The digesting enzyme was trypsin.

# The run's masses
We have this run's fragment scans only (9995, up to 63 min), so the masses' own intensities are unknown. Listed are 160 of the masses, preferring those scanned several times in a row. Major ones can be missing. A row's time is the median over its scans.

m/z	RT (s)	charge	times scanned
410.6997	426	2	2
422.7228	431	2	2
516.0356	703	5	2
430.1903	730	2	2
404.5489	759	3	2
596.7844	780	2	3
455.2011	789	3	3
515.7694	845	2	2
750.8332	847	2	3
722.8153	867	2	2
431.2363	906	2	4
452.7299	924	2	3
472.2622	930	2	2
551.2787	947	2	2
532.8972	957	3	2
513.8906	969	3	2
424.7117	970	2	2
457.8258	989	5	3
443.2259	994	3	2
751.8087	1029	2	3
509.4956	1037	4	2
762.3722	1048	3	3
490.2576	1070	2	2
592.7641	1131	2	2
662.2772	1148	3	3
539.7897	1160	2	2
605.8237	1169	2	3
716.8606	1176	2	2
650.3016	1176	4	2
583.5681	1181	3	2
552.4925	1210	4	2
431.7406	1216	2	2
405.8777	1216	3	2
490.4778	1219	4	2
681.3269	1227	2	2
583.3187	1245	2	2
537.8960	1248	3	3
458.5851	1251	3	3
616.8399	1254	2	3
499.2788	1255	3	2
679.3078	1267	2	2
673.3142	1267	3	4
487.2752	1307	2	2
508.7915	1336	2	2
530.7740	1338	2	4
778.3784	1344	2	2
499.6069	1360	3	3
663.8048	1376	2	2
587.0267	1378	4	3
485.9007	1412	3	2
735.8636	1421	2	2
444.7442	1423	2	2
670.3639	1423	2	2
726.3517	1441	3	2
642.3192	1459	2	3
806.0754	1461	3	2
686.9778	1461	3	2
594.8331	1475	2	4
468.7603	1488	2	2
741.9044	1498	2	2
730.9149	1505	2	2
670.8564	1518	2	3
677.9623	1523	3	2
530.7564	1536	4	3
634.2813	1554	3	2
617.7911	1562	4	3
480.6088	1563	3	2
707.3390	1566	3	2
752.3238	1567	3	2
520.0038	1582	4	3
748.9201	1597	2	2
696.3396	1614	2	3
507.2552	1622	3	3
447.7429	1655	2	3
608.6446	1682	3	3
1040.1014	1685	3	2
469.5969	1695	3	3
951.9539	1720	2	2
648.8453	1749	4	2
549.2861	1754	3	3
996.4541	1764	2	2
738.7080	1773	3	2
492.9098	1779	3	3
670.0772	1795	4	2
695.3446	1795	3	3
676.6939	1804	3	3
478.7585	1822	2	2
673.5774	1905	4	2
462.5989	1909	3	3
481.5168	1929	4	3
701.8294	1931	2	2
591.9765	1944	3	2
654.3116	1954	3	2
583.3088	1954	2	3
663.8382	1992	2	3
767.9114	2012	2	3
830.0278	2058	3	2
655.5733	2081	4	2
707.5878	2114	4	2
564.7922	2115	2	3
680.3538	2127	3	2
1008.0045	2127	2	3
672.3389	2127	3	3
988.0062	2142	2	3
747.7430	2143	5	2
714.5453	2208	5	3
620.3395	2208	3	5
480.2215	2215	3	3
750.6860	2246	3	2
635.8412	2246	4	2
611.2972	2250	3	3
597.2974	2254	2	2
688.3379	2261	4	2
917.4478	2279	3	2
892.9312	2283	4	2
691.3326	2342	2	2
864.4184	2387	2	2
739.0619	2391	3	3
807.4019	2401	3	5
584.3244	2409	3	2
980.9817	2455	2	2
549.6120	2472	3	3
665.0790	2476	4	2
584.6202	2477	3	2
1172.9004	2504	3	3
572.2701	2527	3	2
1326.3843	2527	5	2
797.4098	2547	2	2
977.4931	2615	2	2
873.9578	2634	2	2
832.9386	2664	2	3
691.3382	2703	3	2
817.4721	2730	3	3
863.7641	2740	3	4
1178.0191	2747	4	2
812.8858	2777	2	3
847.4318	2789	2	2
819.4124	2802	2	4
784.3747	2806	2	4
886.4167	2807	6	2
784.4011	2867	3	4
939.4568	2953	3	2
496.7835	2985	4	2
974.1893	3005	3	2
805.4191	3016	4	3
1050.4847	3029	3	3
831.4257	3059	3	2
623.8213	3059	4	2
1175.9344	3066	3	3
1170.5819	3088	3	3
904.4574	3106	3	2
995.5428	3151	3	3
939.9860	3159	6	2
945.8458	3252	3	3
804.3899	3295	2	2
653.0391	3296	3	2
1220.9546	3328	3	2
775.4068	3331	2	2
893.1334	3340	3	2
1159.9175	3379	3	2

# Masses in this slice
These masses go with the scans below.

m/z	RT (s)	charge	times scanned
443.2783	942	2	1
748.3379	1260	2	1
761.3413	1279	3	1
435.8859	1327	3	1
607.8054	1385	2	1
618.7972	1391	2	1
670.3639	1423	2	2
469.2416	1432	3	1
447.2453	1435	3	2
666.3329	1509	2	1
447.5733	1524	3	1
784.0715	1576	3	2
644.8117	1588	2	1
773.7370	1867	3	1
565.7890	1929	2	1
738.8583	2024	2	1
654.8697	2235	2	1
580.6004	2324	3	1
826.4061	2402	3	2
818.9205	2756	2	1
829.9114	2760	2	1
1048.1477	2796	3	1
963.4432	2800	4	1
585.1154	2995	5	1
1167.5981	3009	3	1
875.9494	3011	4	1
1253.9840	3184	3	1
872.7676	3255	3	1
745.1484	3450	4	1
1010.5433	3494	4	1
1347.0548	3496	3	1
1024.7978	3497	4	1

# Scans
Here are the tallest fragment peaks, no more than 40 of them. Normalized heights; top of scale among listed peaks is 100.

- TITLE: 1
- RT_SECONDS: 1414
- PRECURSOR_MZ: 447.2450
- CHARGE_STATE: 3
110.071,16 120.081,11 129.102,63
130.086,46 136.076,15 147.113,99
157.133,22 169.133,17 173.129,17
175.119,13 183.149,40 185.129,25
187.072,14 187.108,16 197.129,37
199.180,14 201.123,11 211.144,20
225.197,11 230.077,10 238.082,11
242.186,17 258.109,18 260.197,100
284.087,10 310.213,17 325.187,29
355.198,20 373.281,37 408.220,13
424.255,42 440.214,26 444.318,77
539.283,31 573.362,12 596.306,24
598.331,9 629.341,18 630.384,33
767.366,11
Marked peaks: 147.113 y1, 260.197 y2, 373.281 y3, 444.318 y4, 573.362 y5, 630.384 y6, 197.129 b2, 310.213 b3, 424.255 b4, 539.283 b5, 596.306 b6, 767.366 b8, 129.102 y1-18, 130.086 y1-17, 242.186 y2-18, 169.133 a2, 157.133 internal-AI-28, 183.149 internal-PI-28, 185.129 internal-AI, 187.072 internal-GE, 211.144 internal-PI, 230.077 internal-ND, 258.109 internal-GEA, 325.187 internal-PIN, 440.214 internal-PIND
Top candidate: VPINDGNGEAILK (highly likely, 95%)

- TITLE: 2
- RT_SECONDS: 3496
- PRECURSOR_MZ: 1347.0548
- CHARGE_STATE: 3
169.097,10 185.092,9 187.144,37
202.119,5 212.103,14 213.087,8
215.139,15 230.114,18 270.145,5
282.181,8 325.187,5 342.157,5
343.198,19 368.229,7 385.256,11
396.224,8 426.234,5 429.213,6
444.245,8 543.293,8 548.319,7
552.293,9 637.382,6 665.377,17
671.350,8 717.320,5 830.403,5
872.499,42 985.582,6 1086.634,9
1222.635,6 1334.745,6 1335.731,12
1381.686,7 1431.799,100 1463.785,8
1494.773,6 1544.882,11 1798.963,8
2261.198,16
Marked peaks: 385.256 y3, 548.319 y4, 872.499 y7, 985.582 y8, 1086.634 y9, 1334.745 y11, 1431.799 y12, 1544.882 y13, 2261.198 y19, 215.139 b2, 343.198 b3, 444.245 b4, 368.229 y3-17, 325.187 b3-18, 426.234 b4-18, 187.144 a2, 169.097 internal-PA, 185.092 internal-PS, 202.119 internal-QT-28, 212.103 internal-PN, 230.114 internal-QT, 270.145 internal-TPA, 282.181 internal-PAL, 342.157 internal-GFH, 396.224 internal-PALN, 543.293 internal-PALNF, 552.293 internal-PLGFH, 665.377 internal-PLGFHL, 671.350 internal-PALNFQ, 717.320 internal-PSQEFQ
Top candidate: TIQTPALNFQPLGFHLPSQEFQIPTFTIPNLYPLR (highly likely, 90%)

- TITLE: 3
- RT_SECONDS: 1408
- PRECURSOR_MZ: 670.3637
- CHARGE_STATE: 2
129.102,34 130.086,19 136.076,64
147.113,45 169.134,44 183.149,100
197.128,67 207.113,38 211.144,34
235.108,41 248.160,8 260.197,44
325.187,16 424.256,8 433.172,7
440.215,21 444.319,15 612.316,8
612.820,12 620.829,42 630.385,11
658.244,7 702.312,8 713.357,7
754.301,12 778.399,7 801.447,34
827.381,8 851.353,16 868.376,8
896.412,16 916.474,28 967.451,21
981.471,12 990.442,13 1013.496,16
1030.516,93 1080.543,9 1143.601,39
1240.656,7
The same neutral mass as scan 1, at another charge and at about the same time. Shared peaks include scan 1's b2, b4, y1, y2, y4 and y6.
Marked peaks: 147.113 y1, 260.197 y2, 444.319 y4, 630.385 y6, 801.447 y8, 916.474 y9, 1030.516 y10, 1143.601 y11, 1240.656 y12, 620.829 y12^2, 197.128 b2, 424.256 b4, 896.412 b9, 967.451 b10, 1080.543 b11, 129.102 y1-18, 130.086 y1-17, 1013.496 y10-17, 612.316 y12-17^2, 169.134 a2, 183.149 internal-PI-28, 211.144 internal-PI, 325.187 internal-PIN, 440.215 internal-PIND, 612.820 y12-17^2 13C
Top candidate: VPINDGNGEAILK (almost certain, 99%)

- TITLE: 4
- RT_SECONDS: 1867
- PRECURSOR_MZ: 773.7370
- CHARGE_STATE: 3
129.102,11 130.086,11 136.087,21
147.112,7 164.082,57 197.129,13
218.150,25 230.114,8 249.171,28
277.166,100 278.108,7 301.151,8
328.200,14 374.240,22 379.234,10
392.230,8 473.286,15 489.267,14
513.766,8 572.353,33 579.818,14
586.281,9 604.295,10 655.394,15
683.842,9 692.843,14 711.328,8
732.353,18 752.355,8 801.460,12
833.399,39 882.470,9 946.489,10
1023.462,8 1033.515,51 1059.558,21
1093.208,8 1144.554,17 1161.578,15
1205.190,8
Marked peaks: 147.112 y1, 218.150 y2, 374.240 y4, 489.267 y5, 604.295 y6, 732.353 y7, 833.399 y8, 946.489 y9, 1033.515 y10, 1161.578 y11, 164.082 b1, 277.166 b2, 473.286 b4, 572.353 b5, 801.460 b7, 1059.558 b10, 579.818 b11^2, 129.102 y1-18, 130.086 y1-17, 586.281 y6-18, 1144.554 y11-17, 655.394 b6-18, 328.200 b6-18^2, 392.230 b7-18^2, 136.087 a1, 249.171 a2, 197.129 internal-PV, 230.114 internal-TQ, 301.151 internal-SNV
Top candidate: [Delta:H(2)C(2)]-HIPVVTQGSNVQSLTQDDGVAK (highly likely, 85%)

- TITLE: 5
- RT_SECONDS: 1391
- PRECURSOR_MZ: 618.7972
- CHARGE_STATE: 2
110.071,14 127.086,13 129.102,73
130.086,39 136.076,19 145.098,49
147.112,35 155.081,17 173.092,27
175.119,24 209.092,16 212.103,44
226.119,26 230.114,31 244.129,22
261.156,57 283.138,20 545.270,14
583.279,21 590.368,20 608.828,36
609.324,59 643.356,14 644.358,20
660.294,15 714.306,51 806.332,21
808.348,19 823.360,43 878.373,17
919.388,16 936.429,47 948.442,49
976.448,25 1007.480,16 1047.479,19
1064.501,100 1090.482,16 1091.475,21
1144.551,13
Marked peaks: 147.112 y1, 261.156 y2, 660.294 y5, 823.360 y6, 1007.480 y8, 1064.501 y9, 583.279 y10^2, 173.092 b2, 230.114 b3, 714.306 b7, 1090.482 b10, 129.102 y1-18, 130.086 y1-17, 244.129 y2-17, 806.332 y6-17, 1047.479 y9-17, 155.081 b2-18, 212.103 b3-18, 283.138 b4-18, 145.098 a2, 136.076 imm Y
Top candidate: ATGALYDYVNK, carrying a sodium ion in place of a proton (+21.982 Da) at an undetermined site (highly likely, 90%)

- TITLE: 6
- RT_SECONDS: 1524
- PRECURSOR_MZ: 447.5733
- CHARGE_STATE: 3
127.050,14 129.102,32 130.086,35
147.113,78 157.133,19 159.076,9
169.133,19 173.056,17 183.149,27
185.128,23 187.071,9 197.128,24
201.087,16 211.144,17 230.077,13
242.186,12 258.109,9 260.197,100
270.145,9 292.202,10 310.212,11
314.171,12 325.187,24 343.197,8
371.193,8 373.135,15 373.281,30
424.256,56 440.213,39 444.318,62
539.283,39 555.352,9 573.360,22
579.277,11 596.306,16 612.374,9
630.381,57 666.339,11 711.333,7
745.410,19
Against scan 1, this peptide measures about 0.98 Da heavier. Recurring here: scan 1's b5, b6, y1, y2, y3, y4, y5 and y6.
Marked peaks: 147.113 y1, 260.197 y2, 373.281 y3, 444.318 y4, 573.360 y5, 630.381 y6, 745.410 y7, 197.128 b2, 310.212 b3, 424.256 b4, 539.283 b5, 596.306 b6, 711.333 b7, 129.102 y1-18, 130.086 y1-17, 242.186 y2-18, 555.352 y5-18, 612.374 y6-18, 292.202 b3-18, 579.277 b6-17, 169.133 a2, 157.133 internal-AI-28, 159.076 internal-GE-28, 173.056 internal-DG, 183.149 internal-PI-28, 185.128 internal-AI, 187.071 internal-GE, 201.087 internal-EA, 211.144 internal-PI, 230.077 internal-ND, 258.109 internal-GEA, 314.171 internal-EAI, 325.187 internal-PIN, 371.193 internal-GEAI, 373.135 internal-N[Deamidated]GEA, 440.213 internal-PIND
Top candidate: VPINDGN[Deamidated]GEAILK (almost certain, 98%)

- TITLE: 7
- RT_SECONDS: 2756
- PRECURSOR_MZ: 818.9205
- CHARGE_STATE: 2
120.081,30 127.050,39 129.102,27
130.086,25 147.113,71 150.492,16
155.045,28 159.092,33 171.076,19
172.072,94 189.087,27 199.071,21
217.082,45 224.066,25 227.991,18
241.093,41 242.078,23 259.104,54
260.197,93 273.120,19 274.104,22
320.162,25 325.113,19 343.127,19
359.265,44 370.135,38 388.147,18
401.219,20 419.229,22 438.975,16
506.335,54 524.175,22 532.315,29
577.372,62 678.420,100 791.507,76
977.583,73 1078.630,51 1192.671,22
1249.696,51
Marked peaks: 147.113 y1, 260.197 y2, 359.265 y3, 506.335 y4, 577.372 y5, 678.420 y6, 791.507 y7, 977.583 y8, 1078.630 y9, 1192.671 y10, 1249.696 y11, 172.072 b2, 259.104 b3, 388.147 b4, 129.102 y1-18, 130.086 y1-17, 155.045 b2-17, 241.093 b3-18, 242.078 b3-17, 370.135 b4-18, 189.087 internal-SE-28, 199.071 internal-SE-18, 217.082 internal-SE, 273.120 internal-GNT, 274.104 internal-SEG, 320.162 internal-TAF, 401.219 internal-TWL, 419.229 internal-TAFV, 120.081 imm F, 159.092 imm W
Top candidate: GNSEGNTWLTAFVLK (almost certain, 99%)

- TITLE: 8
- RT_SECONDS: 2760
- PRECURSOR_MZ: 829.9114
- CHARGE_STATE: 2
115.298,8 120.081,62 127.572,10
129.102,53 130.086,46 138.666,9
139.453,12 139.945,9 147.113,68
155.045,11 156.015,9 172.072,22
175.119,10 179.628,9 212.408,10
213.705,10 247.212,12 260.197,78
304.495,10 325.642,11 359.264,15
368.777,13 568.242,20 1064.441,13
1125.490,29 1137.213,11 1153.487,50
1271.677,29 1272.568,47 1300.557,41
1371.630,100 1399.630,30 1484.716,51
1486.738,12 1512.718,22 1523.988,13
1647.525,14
Marked peaks: 147.113 y1, 260.197 y2, 359.264 y3, 172.072 b2, 1153.487 b11, 1300.557 b12, 1399.630 b13, 1512.718 b14, 129.102 y1-18, 130.086 y1-17, 155.045 b2-17, 1064.441 b10-18, 1125.490 a11, 1272.568 a12, 1371.630 a13, 1484.716 a14, 120.081 imm F
Top candidate: GNSEGNTWLTAFVLK plus a sodium ion in place of a proton (+21.982 Da), site not determined (about even, 40%)

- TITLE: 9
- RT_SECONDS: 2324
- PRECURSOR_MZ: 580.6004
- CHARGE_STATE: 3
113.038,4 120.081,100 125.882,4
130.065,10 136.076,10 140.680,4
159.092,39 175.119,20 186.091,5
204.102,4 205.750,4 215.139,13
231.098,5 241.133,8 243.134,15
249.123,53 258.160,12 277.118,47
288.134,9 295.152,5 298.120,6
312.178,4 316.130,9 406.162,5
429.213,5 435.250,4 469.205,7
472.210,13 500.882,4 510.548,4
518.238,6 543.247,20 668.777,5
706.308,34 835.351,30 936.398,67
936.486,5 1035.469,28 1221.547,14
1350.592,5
Marked peaks: 175.119 y1, 312.178 y2, 472.210 y3, 543.247 y4, 706.308 y5, 835.351 y6, 936.398 y7, 1035.469 y8, 518.238 y8^2, 1221.547 y9, 1350.592 y10, 277.118 b2, 295.152 y2-17, 249.123 a2, 215.139 internal-EI-28, 231.098 internal-TE, 243.134 internal-EI, 288.134 internal-EW-28, 298.120 internal-EW-18, 316.130 internal-EW, 429.213 internal-IEW, 120.081 imm F, 136.076 imm Y, 159.092 imm W
Top candidate: FEIEWVTEYAC[Carbamidomethyl]HR (almost certain, 99%)

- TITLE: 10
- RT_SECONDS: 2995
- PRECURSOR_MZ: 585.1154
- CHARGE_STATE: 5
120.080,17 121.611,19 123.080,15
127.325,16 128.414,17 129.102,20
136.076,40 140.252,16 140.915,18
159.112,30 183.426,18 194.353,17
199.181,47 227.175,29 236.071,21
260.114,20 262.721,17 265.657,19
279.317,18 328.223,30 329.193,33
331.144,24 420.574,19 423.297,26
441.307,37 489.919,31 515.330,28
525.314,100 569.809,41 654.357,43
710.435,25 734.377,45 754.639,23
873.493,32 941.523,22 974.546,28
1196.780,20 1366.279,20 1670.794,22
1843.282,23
Marked peaks: 329.193 y3, 525.314 y5, 710.435 y7, 873.493 y8, 974.546 y9, 654.357 y12^2, 734.377 y13^2, 489.919 y13^3, 227.175 b2, 328.223 b3, 441.307 b4, 941.523 b8, 423.297 b4-18, 199.181 a2, 331.144 internal-C[Carbamidomethyl]GL, 136.076 imm Y
Top candidate: IITILEEEVQVSVC[Carbamidomethyl]GLYTYGKPVPGR selected as M+1 (highly likely, 90%)

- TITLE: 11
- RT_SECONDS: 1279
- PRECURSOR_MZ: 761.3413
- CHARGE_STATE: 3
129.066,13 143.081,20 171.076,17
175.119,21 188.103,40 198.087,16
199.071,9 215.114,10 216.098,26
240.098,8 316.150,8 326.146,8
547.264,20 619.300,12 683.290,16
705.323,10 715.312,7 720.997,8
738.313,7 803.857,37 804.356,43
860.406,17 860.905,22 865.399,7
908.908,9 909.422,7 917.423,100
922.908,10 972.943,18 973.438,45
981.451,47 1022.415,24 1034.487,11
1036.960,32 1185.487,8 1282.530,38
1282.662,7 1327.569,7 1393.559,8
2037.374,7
Marked peaks: 175.119 y1, 547.264 y8^2, 316.150 b3
Top candidate: VSEIEEEQEDPYLNDRC[Carbamidomethyl]R selected as M+1 (about even, 60%)

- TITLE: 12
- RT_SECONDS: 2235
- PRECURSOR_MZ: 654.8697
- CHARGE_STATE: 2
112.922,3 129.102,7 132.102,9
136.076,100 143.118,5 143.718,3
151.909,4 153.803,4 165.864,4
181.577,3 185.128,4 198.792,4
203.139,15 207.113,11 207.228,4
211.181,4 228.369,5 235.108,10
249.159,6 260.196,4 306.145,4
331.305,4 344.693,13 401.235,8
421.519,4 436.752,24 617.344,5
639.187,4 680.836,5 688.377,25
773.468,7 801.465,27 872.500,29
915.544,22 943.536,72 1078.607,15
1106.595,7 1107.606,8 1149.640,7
Marked peaks: 132.102 y1, 203.139 y2, 617.344 b5, 688.377 b6, 344.693 b6^2, 801.465 b7, 401.235 b7^2, 872.500 b8, 436.752 b8^2, 943.536 b9, 1106.595 b10, 185.128 y2-18, 773.468 a7, 915.544 a9, 1078.607 a10, 207.113 internal-AY-28, 235.108 internal-AY, 306.145 internal-AAY, 136.076 imm Y, 1107.606 b10 13C
Top candidate: RPYTVAIAAYAL (almost certain, 99%)

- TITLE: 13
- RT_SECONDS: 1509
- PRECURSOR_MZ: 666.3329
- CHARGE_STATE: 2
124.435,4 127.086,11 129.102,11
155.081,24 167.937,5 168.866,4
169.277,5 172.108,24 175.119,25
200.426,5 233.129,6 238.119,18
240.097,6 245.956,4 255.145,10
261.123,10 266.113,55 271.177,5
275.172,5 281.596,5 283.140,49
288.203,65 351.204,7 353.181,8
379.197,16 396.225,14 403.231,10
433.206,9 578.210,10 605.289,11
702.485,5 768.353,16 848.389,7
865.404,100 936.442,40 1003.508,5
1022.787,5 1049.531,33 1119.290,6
Marked peaks: 175.119 y1, 288.203 y2, 403.231 y3, 605.289 y5, 768.353 y6, 865.404 y7, 433.206 y7^2, 936.442 y8, 1049.531 y9, 155.081 b1, 283.140 b2, 396.225 b3, 271.177 y2-17, 266.113 b2-17, 379.197 b3-17, 127.086 a1, 255.145 a2, 233.129 internal-PY-28, 261.123 internal-PY, 578.210 internal-PYSDD
Top candidate: [Delta:H(2)C(2)]-QQLAPYSDDLR (highly likely, 90%)

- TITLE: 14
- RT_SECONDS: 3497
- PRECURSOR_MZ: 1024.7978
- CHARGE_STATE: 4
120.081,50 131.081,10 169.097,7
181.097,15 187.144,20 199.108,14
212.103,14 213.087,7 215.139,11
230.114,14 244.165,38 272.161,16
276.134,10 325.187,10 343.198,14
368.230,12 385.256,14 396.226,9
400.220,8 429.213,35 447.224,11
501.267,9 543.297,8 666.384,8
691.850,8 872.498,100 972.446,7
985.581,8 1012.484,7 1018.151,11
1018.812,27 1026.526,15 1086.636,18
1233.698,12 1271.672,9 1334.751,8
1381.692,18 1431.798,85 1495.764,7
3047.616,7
Marked peaks: 385.256 y3, 872.498 y7, 985.581 y8, 1086.636 y9, 1233.698 y10, 1334.751 y11, 1431.798 y12, 272.161 b2, 400.220 b3, 501.267 b4, 368.230 y3-17, 1026.526 b9-17, 131.081 a1, 244.165 a2, 169.097 internal-PA, 181.097 internal-TP-18, 187.144 internal-TI-28, 199.108 internal-TP, 212.103 internal-PN, 215.139 internal-TI, 230.114 internal-QT, 276.134 internal-FQ, 325.187 internal-IPN, 343.198 internal-IQT, 396.226 internal-PALN, 447.224 internal-PTFT, 120.081 imm F
Top candidate: [Carbamidomethyl]-TIQTPALNFQPLGFHLPSQEFQIPTFTIPNLYPLR (less likely, 25%)

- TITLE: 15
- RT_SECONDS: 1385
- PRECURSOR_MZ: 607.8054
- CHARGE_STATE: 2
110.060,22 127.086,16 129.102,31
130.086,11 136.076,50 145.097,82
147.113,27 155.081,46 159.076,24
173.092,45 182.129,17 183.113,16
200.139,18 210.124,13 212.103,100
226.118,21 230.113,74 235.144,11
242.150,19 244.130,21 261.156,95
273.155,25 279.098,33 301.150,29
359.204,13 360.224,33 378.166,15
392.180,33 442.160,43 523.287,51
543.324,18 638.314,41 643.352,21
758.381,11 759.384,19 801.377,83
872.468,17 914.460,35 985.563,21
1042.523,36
Relative to scan 5, the neutral mass is about 21.98 Da lighter. Shared peaks include scan 5's b2, b3, y1 and y2. Moved by the same mass: that scan's y5 to 638.314, y6 to 801.377, y9 to 1042.523.
Marked peaks: 147.113 y1, 261.156 y2, 360.224 y3, 523.287 y4, 638.314 y5, 801.377 y6, 914.460 y7, 1042.523 y9, 173.092 b2, 230.113 b3, 301.150 b4, 129.102 y1-18, 130.086 y1-17, 244.130 y2-17, 155.081 b2-18, 212.103 b3-18, 145.097 a2, 273.155 a4, 159.076 internal-TG, 242.150 internal-GAL, 279.098 internal-YD, 378.166 internal-DYV, 392.180 internal-LYD, 442.160 internal-YDY, 136.076 imm Y
Top candidate: ATGALYDYVNK (almost certain, 99%)

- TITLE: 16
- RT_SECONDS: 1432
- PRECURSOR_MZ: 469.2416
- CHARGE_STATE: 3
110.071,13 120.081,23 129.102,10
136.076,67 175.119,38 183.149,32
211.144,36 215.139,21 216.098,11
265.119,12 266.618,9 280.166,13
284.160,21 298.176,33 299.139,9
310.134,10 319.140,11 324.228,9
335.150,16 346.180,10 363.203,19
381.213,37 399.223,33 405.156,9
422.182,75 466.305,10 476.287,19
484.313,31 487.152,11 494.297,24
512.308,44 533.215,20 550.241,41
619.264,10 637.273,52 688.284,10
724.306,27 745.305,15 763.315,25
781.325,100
Marked peaks: 175.119 y1, 335.150 y2, 422.182 y3, 550.241 y4, 637.273 y5, 319.140 y5^2, 724.306 y6, 781.325 y7, 211.144 b2, 298.176 b3, 399.223 b4, 512.308 b5, 405.156 y3-17, 533.215 y4-17, 266.618 y4-18^2, 619.264 y5-18, 310.134 y5-18^2, 763.315 y7-18, 280.166 b3-18, 381.213 b4-18, 494.297 b5-18, 183.149 a2, 484.313 a5, 215.139 internal-TL, 216.098 internal-SQ
Top candidate: PLSTLIGSSQSC[Carbamidomethyl]R (almost certain, 99%)

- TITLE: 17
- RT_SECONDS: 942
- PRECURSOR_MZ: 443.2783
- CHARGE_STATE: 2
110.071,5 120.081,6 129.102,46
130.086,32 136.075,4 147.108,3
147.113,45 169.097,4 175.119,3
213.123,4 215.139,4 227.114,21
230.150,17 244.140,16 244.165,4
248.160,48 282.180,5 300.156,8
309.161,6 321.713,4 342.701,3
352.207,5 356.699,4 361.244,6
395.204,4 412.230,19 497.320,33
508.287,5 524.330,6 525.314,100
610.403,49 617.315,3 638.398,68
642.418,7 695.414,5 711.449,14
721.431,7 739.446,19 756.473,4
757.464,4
Marked peaks: 147.113 y1, 248.160 y2, 361.244 y3, 642.418 y6, 321.713 y6^2, 244.140 b2, 412.230 b4, 525.314 b5, 638.398 b6, 739.446 b7, 129.102 y1-18, 130.086 y1-17, 230.150 y2-18, 227.114 b2-17, 395.204 b4-17, 508.287 b5-17, 721.431 b7-18, 497.320 a5, 610.403 a6, 711.449 a7, 169.097 internal-PA, 215.139 internal-IT, 282.180 internal-PAI
Top candidate: SRPAIITK (almost certain, 99%)

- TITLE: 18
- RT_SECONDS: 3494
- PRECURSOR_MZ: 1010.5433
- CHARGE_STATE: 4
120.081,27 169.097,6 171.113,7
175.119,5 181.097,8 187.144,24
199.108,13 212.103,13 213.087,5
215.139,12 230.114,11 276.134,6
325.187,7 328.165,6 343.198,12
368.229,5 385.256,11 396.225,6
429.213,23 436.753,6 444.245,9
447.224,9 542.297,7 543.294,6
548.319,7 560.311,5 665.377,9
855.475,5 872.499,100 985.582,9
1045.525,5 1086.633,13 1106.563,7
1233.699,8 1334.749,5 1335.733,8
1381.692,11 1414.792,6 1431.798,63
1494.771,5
The same neutral mass as scan 2, in a different charge state and at about the same time. Shared peaks include that scan's b4, y3, y4, y7, y8, y9, y11 and y12.
Marked peaks: 175.119 y1, 385.256 y3, 548.319 y4, 872.499 y7, 436.753 y7^2, 985.582 y8, 1086.633 y9, 1233.699 y10, 1334.749 y11, 1431.798 y12, 215.139 b2, 343.198 b3, 444.245 b4, 368.229 y3-17, 855.475 y7-17, 325.187 b3-18, 187.144 a2, 169.097 internal-PA, 171.113 internal-LG, 181.097 internal-TP-18, 199.108 internal-TP, 212.103 internal-PN, 230.114 internal-QT, 276.134 internal-FQ, 396.225 internal-PALN, 447.224 internal-PTFT, 543.294 internal-PALNF, 560.311 internal-PTFTI, 665.377 internal-PLGFHL, 120.081 imm F
Top candidate: TIQTPALNFQPLGFHLPSQEFQIPTFTIPNLYPLR (highly likely, 90%)

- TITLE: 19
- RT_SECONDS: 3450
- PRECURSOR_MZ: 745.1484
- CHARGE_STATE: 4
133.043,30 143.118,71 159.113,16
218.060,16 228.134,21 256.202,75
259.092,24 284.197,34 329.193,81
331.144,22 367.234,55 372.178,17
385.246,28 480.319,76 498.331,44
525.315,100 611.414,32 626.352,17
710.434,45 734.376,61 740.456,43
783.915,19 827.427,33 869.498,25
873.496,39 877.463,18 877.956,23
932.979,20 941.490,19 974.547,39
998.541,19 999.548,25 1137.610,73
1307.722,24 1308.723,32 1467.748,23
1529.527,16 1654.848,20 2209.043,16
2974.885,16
Marked peaks: 329.193 y3, 525.315 y5, 710.434 y7, 873.496 y8, 974.547 y9, 1137.610 y10, 1307.722 y12, 1467.748 y13, 734.376 y13^2, 783.915 y14^2, 827.427 y15^2, 284.197 b2, 385.246 b3, 498.331 b4, 611.414 b5, 740.456 b6, 869.498 b7, 998.541 b8, 367.234 b3-18, 480.319 b4-18, 143.118 a1, 256.202 a2, 218.060 internal-C[Carbamidomethyl]G, 228.134 internal-VQ, 259.092 internal-EE, 331.144 internal-C[Carbamidomethyl]GL, 372.178 internal-LEE, 133.043 imm C(cam), 1308.723 y12 13C
Top candidate: [Carbamidomethyl]-IITILEEEVQVSVC[Carbamidomethyl]GLYTYGKPVPGR (more likely than not, 75%)

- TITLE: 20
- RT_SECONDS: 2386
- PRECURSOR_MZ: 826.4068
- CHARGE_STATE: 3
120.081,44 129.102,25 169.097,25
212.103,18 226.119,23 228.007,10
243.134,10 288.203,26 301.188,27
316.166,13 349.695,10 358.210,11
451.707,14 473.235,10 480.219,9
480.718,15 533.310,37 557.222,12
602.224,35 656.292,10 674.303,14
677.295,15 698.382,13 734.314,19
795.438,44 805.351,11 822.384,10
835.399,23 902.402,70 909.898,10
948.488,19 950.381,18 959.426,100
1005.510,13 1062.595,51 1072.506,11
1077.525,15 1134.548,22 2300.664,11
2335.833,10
Marked peaks: 301.188 y2, 358.210 y3, 473.235 y4, 734.314 y6, 959.426 y8, 480.219 y8^2, 1072.506 y9, 835.399 b7, 948.488 b8, 1077.525 b9, 226.119 b2-18, 316.166 internal-PFA, 602.224 internal-PQTC[Carbamidomethyl]D, 120.081 imm F
Top candidate: KDEFPFALEVQTLPQTC[Carbamidomethyl]DGPK[Carbamidomethyl] (less likely, 20%); or KDEFPFALEVQTLPQTC[Carbamidomethyl]D[Carbamidomethyl]GPK (less likely, 10%)
Localization is not certain.

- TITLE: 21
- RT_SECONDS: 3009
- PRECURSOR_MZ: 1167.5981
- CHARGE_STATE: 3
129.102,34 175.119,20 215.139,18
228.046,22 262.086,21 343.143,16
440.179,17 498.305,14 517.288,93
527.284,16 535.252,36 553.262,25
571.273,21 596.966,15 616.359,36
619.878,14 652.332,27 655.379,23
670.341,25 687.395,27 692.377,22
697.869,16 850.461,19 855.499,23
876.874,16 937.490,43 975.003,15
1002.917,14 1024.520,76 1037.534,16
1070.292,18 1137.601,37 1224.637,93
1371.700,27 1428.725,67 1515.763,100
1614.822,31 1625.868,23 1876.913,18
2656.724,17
Marked peaks: 175.119 y1, 517.288 y4, 616.359 y5, 687.395 y6, 850.461 y7, 937.490 y8, 1024.520 y9, 1137.601 y10, 1224.637 y11, 1371.700 y12, 1428.725 y13, 1515.763 y14, 1614.822 y15, 571.273 b6, 670.341 b7, 1625.868 b16, 440.179 b5-18, 553.262 b6-18, 652.332 b7-18, 697.869 b14-17^2, 215.139 internal-TL, 262.086 internal-TC[Carbamidomethyl], 527.284 internal-PSQTL
Top candidate: ESGPSLVKPSQTLSLTC[Carbamidomethyl]TVSGFSLSSYAVGWVR (almost certain, 99%)

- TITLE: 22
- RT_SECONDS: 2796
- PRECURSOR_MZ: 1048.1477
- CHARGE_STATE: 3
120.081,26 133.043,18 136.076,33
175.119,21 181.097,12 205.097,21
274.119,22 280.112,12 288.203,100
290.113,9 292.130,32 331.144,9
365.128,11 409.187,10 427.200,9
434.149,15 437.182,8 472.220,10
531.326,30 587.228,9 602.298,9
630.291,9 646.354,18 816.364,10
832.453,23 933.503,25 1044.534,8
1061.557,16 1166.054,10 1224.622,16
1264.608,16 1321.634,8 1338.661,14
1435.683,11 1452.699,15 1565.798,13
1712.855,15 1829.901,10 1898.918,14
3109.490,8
Marked peaks: 175.119 y1, 288.203 y2, 531.326 y4, 646.354 y5, 832.453 y7, 933.503 y8, 1061.557 y9, 1224.622 y10, 1338.661 y11, 1452.699 y12, 1565.798 y13, 1712.855 y14, 1898.918 y16, 1264.608 y22^2, 205.097 b2, 292.130 b3, 1044.534 y9-17, 1321.634 y11-17, 1435.683 y12-17, 274.119 b3-18, 437.182 b4-18, 331.144 internal-C[Carbamidomethyl]GI, 630.291 internal-PTTC[Carbamidomethyl]GI, 120.081 imm F, 133.043 imm C(cam), 136.076 imm Y
Top candidate: FGSYC[Carbamidomethyl]PTTC[Carbamidomethyl]GIADFLNNYQTSVDKDLR (almost certain, 99%)

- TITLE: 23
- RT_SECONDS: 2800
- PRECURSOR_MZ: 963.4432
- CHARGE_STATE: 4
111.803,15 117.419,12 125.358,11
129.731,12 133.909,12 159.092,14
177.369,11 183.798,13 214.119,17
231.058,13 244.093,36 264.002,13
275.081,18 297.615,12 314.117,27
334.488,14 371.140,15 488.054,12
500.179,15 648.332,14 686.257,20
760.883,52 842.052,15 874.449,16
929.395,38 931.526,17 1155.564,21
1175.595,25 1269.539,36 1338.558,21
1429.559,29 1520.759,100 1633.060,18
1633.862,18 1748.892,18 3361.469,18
Marked peaks: 648.332 y5, 931.526 y8, 1175.595 y10, 1520.759 y13, 760.883 y13^2, 1633.862 y14, 874.449 y15^2, 314.117 b3, 371.140 b4, 500.179 b5, 686.257 b6, 929.395 b8, 1269.539 b11, 1429.559 b12, 214.119 internal-VN, 244.093 internal-QD, 275.081 internal-NC[Carbamidomethyl], 159.092 imm W
Top candidate: C[Pyro-carbamidomethyl]LGGEWSRPQDC[Carbamidomethyl]ISTNC[Carbamidomethyl]VNLPTFEDAVLTDREK (about even, 40%)

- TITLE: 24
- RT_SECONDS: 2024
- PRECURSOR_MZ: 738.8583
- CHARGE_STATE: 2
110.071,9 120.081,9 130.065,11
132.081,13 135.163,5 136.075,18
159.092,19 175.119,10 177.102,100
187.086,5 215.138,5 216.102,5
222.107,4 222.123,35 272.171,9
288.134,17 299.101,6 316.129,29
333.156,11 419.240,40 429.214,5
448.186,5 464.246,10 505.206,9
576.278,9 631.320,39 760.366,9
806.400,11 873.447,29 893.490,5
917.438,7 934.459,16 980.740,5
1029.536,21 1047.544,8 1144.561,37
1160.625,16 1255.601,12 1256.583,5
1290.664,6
Marked peaks: 175.119 y1, 272.171 y2, 419.240 y3, 631.320 y5, 760.366 y6, 873.447 y7, 1029.536 y9, 1144.561 y10, 333.156 b2, 448.186 b3, 505.206 b4, 1255.601 y11-17, 316.129 b2-17, 177.102 a1, 120.081 imm F
Top candidate: [Carbamidomethyl]-FQDGVLEPDFPR (about even, 60%)

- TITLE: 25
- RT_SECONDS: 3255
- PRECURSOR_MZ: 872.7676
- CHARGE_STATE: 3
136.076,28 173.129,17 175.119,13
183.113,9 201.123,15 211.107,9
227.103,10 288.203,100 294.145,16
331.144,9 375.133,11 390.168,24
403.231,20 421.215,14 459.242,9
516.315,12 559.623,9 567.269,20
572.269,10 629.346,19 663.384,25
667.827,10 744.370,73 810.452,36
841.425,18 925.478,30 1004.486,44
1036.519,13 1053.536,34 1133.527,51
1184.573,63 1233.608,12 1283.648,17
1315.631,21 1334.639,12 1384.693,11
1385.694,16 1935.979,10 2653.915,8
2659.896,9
Marked peaks: 175.119 y1, 288.203 y2, 403.231 y3, 516.315 y4, 663.384 y5, 810.452 y6, 925.478 y7, 1053.536 y8, 1184.573 y9, 1283.648 y10, 1384.693 y11, 459.242 b4, 629.346 b6, 744.370 b7, 841.425 b8, 421.215 b8^2, 1004.486 b9, 1133.527 b10, 567.269 b10^2, 1036.519 y8-17, 1315.631 b12-18, 173.129 internal-VT-28, 183.113 internal-VT-18, 201.123 internal-VT, 331.144 internal-GIC[Carbamidomethyl], 375.133 internal-MQD, 390.168 internal-PYE, 136.076 imm Y, 1385.694 y11 13C
Top candidate: KGIC[Carbamidomethyl]VADPYEVTVMQDFFIDLR (almost certain, 99%)

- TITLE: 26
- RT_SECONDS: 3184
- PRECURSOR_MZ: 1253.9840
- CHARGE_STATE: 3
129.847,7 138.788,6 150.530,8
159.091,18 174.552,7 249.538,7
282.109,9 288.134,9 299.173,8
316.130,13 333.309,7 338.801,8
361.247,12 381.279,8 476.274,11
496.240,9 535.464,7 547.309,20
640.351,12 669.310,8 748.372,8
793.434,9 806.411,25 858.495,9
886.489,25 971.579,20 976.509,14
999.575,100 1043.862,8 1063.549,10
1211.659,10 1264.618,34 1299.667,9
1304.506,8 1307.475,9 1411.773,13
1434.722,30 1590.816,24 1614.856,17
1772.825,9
Marked peaks: 361.247 y3, 476.274 y4, 547.309 y5, 806.411 y7, 976.509 y9, 1063.549 y10, 1264.618 y12, 1434.722 y14, 1590.816 y16, 640.351 b5, 886.489 b7, 999.575 b8, 1211.659 b10, 1411.773 b12, 858.495 a7, 971.579 a8, 288.134 internal-TW, 299.173 internal-IQG, 316.130 internal-WE, 159.091 imm W
Top candidate: RNQLQFVLPDSLTTWEIQGVGISNSGIC[Carbamidomethyl]VADTLK (highly likely, 90%)

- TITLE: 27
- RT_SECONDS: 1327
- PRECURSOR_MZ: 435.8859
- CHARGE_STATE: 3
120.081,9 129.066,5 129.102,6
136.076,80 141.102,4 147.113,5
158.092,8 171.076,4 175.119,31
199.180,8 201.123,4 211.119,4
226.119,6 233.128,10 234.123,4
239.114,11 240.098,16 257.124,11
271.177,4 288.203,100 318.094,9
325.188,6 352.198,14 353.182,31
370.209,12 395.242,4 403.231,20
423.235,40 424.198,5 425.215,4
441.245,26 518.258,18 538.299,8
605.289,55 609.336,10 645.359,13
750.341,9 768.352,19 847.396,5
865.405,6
Relative to scan 13, the neutral mass is about 26.02 Da lighter. The peaks in common include that scan's y1, y2, y3, y5, y6 and y7. Shifted by that mass: that scan's b2 to 257.124, b3 to 370.209.
Marked peaks: 175.119 y1, 288.203 y2, 403.231 y3, 518.258 y4, 605.289 y5, 768.352 y6, 865.405 y7, 257.124 b2, 370.209 b3, 441.245 b4, 538.299 b5, 158.092 y1-17, 271.177 y2-17, 750.341 y6-18, 847.396 y7-18, 424.198 y7-18^2, 239.114 b2-18, 240.098 b2-17, 352.198 b3-18, 353.182 b3-17, 423.235 b4-18, 318.094 internal-SDD, 136.076 imm Y
Top candidate: QQLAPYSDDLR (almost certain, 99%)

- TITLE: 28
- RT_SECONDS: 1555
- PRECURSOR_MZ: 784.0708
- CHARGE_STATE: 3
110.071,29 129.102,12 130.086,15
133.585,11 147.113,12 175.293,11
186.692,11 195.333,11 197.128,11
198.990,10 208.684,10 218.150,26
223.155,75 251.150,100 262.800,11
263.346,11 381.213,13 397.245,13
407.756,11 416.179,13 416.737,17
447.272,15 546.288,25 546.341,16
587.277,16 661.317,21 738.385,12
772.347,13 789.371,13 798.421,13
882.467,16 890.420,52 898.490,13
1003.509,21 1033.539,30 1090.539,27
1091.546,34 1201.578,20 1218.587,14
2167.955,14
Marked peaks: 147.113 y1, 218.150 y2, 546.288 y5, 661.317 y6, 789.371 y7, 890.420 y8, 1003.509 y9, 1090.539 y10, 1218.587 y11, 738.385 y21^3, 251.150 b2, 447.272 b4, 546.341 b5, 416.737 b8^2, 1033.539 b10, 129.102 y1-18, 130.086 y1-17, 772.347 y7-17, 1201.578 y11-17, 223.155 a2, 197.128 internal-PV, 397.245 internal-PVVT, 110.071 imm H, 1091.546 y10 13C
Top candidate: HIPVVTQGSNVQSLTQDD[Carbamidomethyl]GVAK (more likely than not, 70%)

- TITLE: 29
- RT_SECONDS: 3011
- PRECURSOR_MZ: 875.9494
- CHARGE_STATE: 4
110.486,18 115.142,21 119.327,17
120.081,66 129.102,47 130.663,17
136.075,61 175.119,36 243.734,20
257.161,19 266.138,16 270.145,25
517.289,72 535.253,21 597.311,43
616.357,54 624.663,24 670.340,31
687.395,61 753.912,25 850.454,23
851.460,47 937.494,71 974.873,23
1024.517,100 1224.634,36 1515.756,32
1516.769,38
Same neutral mass as scan 21, in a different charge state and at about the same time. Shared peaks include that scan's y4, y5, y6, y7, y8, y9, y11 and y14.
Marked peaks: 175.119 y1, 517.289 y4, 616.357 y5, 687.395 y6, 850.454 y7, 937.494 y8, 1024.517 y9, 1224.634 y11, 1515.756 y14, 670.340 b7, 257.161 y2-17, 597.311 b12-18^2, 753.912 b15-18^2, 120.081 imm F, 136.075 imm Y, 1516.769 y14 13C
Top candidate: ESGPSLVKPSQTLSLTC[Carbamidomethyl]TVSGFSLSSYAVGWVR (highly likely, 90%)

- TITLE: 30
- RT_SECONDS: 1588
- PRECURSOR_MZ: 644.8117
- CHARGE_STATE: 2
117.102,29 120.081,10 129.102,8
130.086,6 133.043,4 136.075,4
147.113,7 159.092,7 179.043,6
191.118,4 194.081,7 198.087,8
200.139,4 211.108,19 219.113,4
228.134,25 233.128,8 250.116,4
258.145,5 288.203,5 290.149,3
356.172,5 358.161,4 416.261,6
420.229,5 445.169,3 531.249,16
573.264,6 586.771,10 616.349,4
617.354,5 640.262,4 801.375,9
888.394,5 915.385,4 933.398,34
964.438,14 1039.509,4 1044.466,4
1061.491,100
Marked peaks: 147.113 y1, 573.264 y4, 801.375 y6, 964.438 y7, 1061.491 y8, 531.249 y8^2, 228.134 b2, 129.102 y1-18, 130.086 y1-17, 258.145 y2-17, 1044.466 y8-17, 211.108 b2-17, 200.139 a2, 640.262 internal-PYLDE[Cation:Na], 120.081 imm F, 136.075 imm Y
Top candidate: VQPYLDEFQK with a sodium ion in place of a proton (+21.982 Da) (unlocalised) (highly likely, 90%)

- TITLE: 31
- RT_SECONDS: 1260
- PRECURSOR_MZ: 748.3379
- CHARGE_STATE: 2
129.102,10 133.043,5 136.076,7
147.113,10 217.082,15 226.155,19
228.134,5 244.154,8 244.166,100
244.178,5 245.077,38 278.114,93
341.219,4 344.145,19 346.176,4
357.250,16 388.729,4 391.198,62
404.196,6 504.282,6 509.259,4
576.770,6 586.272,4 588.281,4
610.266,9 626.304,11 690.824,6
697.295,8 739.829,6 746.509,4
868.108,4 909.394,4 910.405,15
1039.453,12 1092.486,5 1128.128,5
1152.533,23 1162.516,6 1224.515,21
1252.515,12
Marked peaks: no assignments
Top candidate: no confident match

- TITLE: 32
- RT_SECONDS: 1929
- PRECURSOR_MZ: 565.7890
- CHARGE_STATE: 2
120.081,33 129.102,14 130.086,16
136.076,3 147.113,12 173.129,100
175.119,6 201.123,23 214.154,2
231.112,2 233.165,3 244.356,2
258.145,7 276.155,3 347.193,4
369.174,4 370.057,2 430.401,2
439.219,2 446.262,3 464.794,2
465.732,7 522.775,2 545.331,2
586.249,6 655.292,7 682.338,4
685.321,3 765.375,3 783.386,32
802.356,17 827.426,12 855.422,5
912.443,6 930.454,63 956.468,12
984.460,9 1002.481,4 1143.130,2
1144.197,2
Marked peaks: 147.113 y1, 276.155 y2, 347.193 y3, 446.262 y4, 545.331 y5, 682.338 y6, 783.386 y7, 930.454 y8, 465.732 y8^2, 201.123 b2, 586.249 b5, 685.321 b6, 855.422 b8, 984.460 b9, 129.102 y1-18, 130.086 y1-17, 258.145 y2-18, 765.375 y7-18, 912.443 y8-18, 173.129 a2, 827.426 a8, 956.468 a9, 120.081 imm F
Top candidate: SLFTDVVAEK plus a sodium ion in place of a proton (+21.982 Da), site not determined (highly likely, 90%)

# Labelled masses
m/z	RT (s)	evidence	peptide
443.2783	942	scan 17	SRPAIITK
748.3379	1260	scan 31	unassigned
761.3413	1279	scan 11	VSEIEEEQEDPYLNDRC[Carbamidomethyl]R selected as M+1 (uncertain)
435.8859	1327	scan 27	QQLAPYSDDLR
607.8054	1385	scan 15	ATGALYDYVNK
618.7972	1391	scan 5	ATGALYDYVNK and a sodium ion in place of a proton (+21.982 Da), position not fixed by the fragments
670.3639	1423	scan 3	VPINDGNGEAILK
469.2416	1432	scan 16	PLSTLIGSSQSC[Carbamidomethyl]R
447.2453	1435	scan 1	VPINDGNGEAILK
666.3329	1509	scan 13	[Delta:H(2)C(2)]-QQLAPYSDDLR
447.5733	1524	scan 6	VPINDGN[Deamidated]GEAILK
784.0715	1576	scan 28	HIPVVTQGSNVQSLTQDD[Carbamidomethyl]GVAK (uncertain)
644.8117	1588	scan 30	VQPYLDEFQK, carrying a sodium ion in place of a proton (+21.982 Da) at an undetermined site
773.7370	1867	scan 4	[Delta:H(2)C(2)]-HIPVVTQGSNVQSLTQDDGVAK
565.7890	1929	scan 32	SLFTDVVAEK with a sodium ion in place of a proton (+21.982 Da) (unlocalised)
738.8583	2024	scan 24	[Carbamidomethyl]-FQDGVLEPDFPR (uncertain)
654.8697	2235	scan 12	RPYTVAIAAYAL
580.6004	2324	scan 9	FEIEWVTEYAC[Carbamidomethyl]HR
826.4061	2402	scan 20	KDEFPFALEVQTLPQTC[Carbamidomethyl]DGPK[Carbamidomethyl] (only a guess)
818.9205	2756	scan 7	GNSEGNTWLTAFVLK
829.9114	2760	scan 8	GNSEGNTWLTAFVLK plus a sodium ion in place of a proton (+21.982 Da), site not determined (only a guess)
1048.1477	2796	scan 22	FGSYC[Carbamidomethyl]PTTC[Carbamidomethyl]GIADFLNNYQTSVDKDLR
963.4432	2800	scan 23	C[Pyro-carbamidomethyl]LGGEWSRPQDC[Carbamidomethyl]ISTNC[Carbamidomethyl]VNLPTFEDAVLTDREK (only a guess)
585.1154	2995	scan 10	IITILEEEVQVSVC[Carbamidomethyl]GLYTYGKPVPGR selected as M+1
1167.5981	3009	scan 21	ESGPSLVKPSQTLSLTC[Carbamidomethyl]TVSGFSLSSYAVGWVR
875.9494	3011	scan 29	ESGPSLVKPSQTLSLTC[Carbamidomethyl]TVSGFSLSSYAVGWVR
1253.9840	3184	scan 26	RNQLQFVLPDSLTTWEIQGVGISNSGIC[Carbamidomethyl]VADTLK
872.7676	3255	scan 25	KGIC[Carbamidomethyl]VADPYEVTVMQDFFIDLR
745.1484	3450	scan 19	[Carbamidomethyl]-IITILEEEVQVSVC[Carbamidomethyl]GLYTYGKPVPGR (uncertain)
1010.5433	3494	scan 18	TIQTPALNFQPLGFHLPSQEFQIPTFTIPNLYPLR
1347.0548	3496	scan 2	TIQTPALNFQPLGFHLPSQEFQIPTFTIPNLYPLR
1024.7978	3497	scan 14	[Carbamidomethyl]-TIQTPALNFQPLGFHLPSQEFQIPTFTIPNLYPLR (only a guess)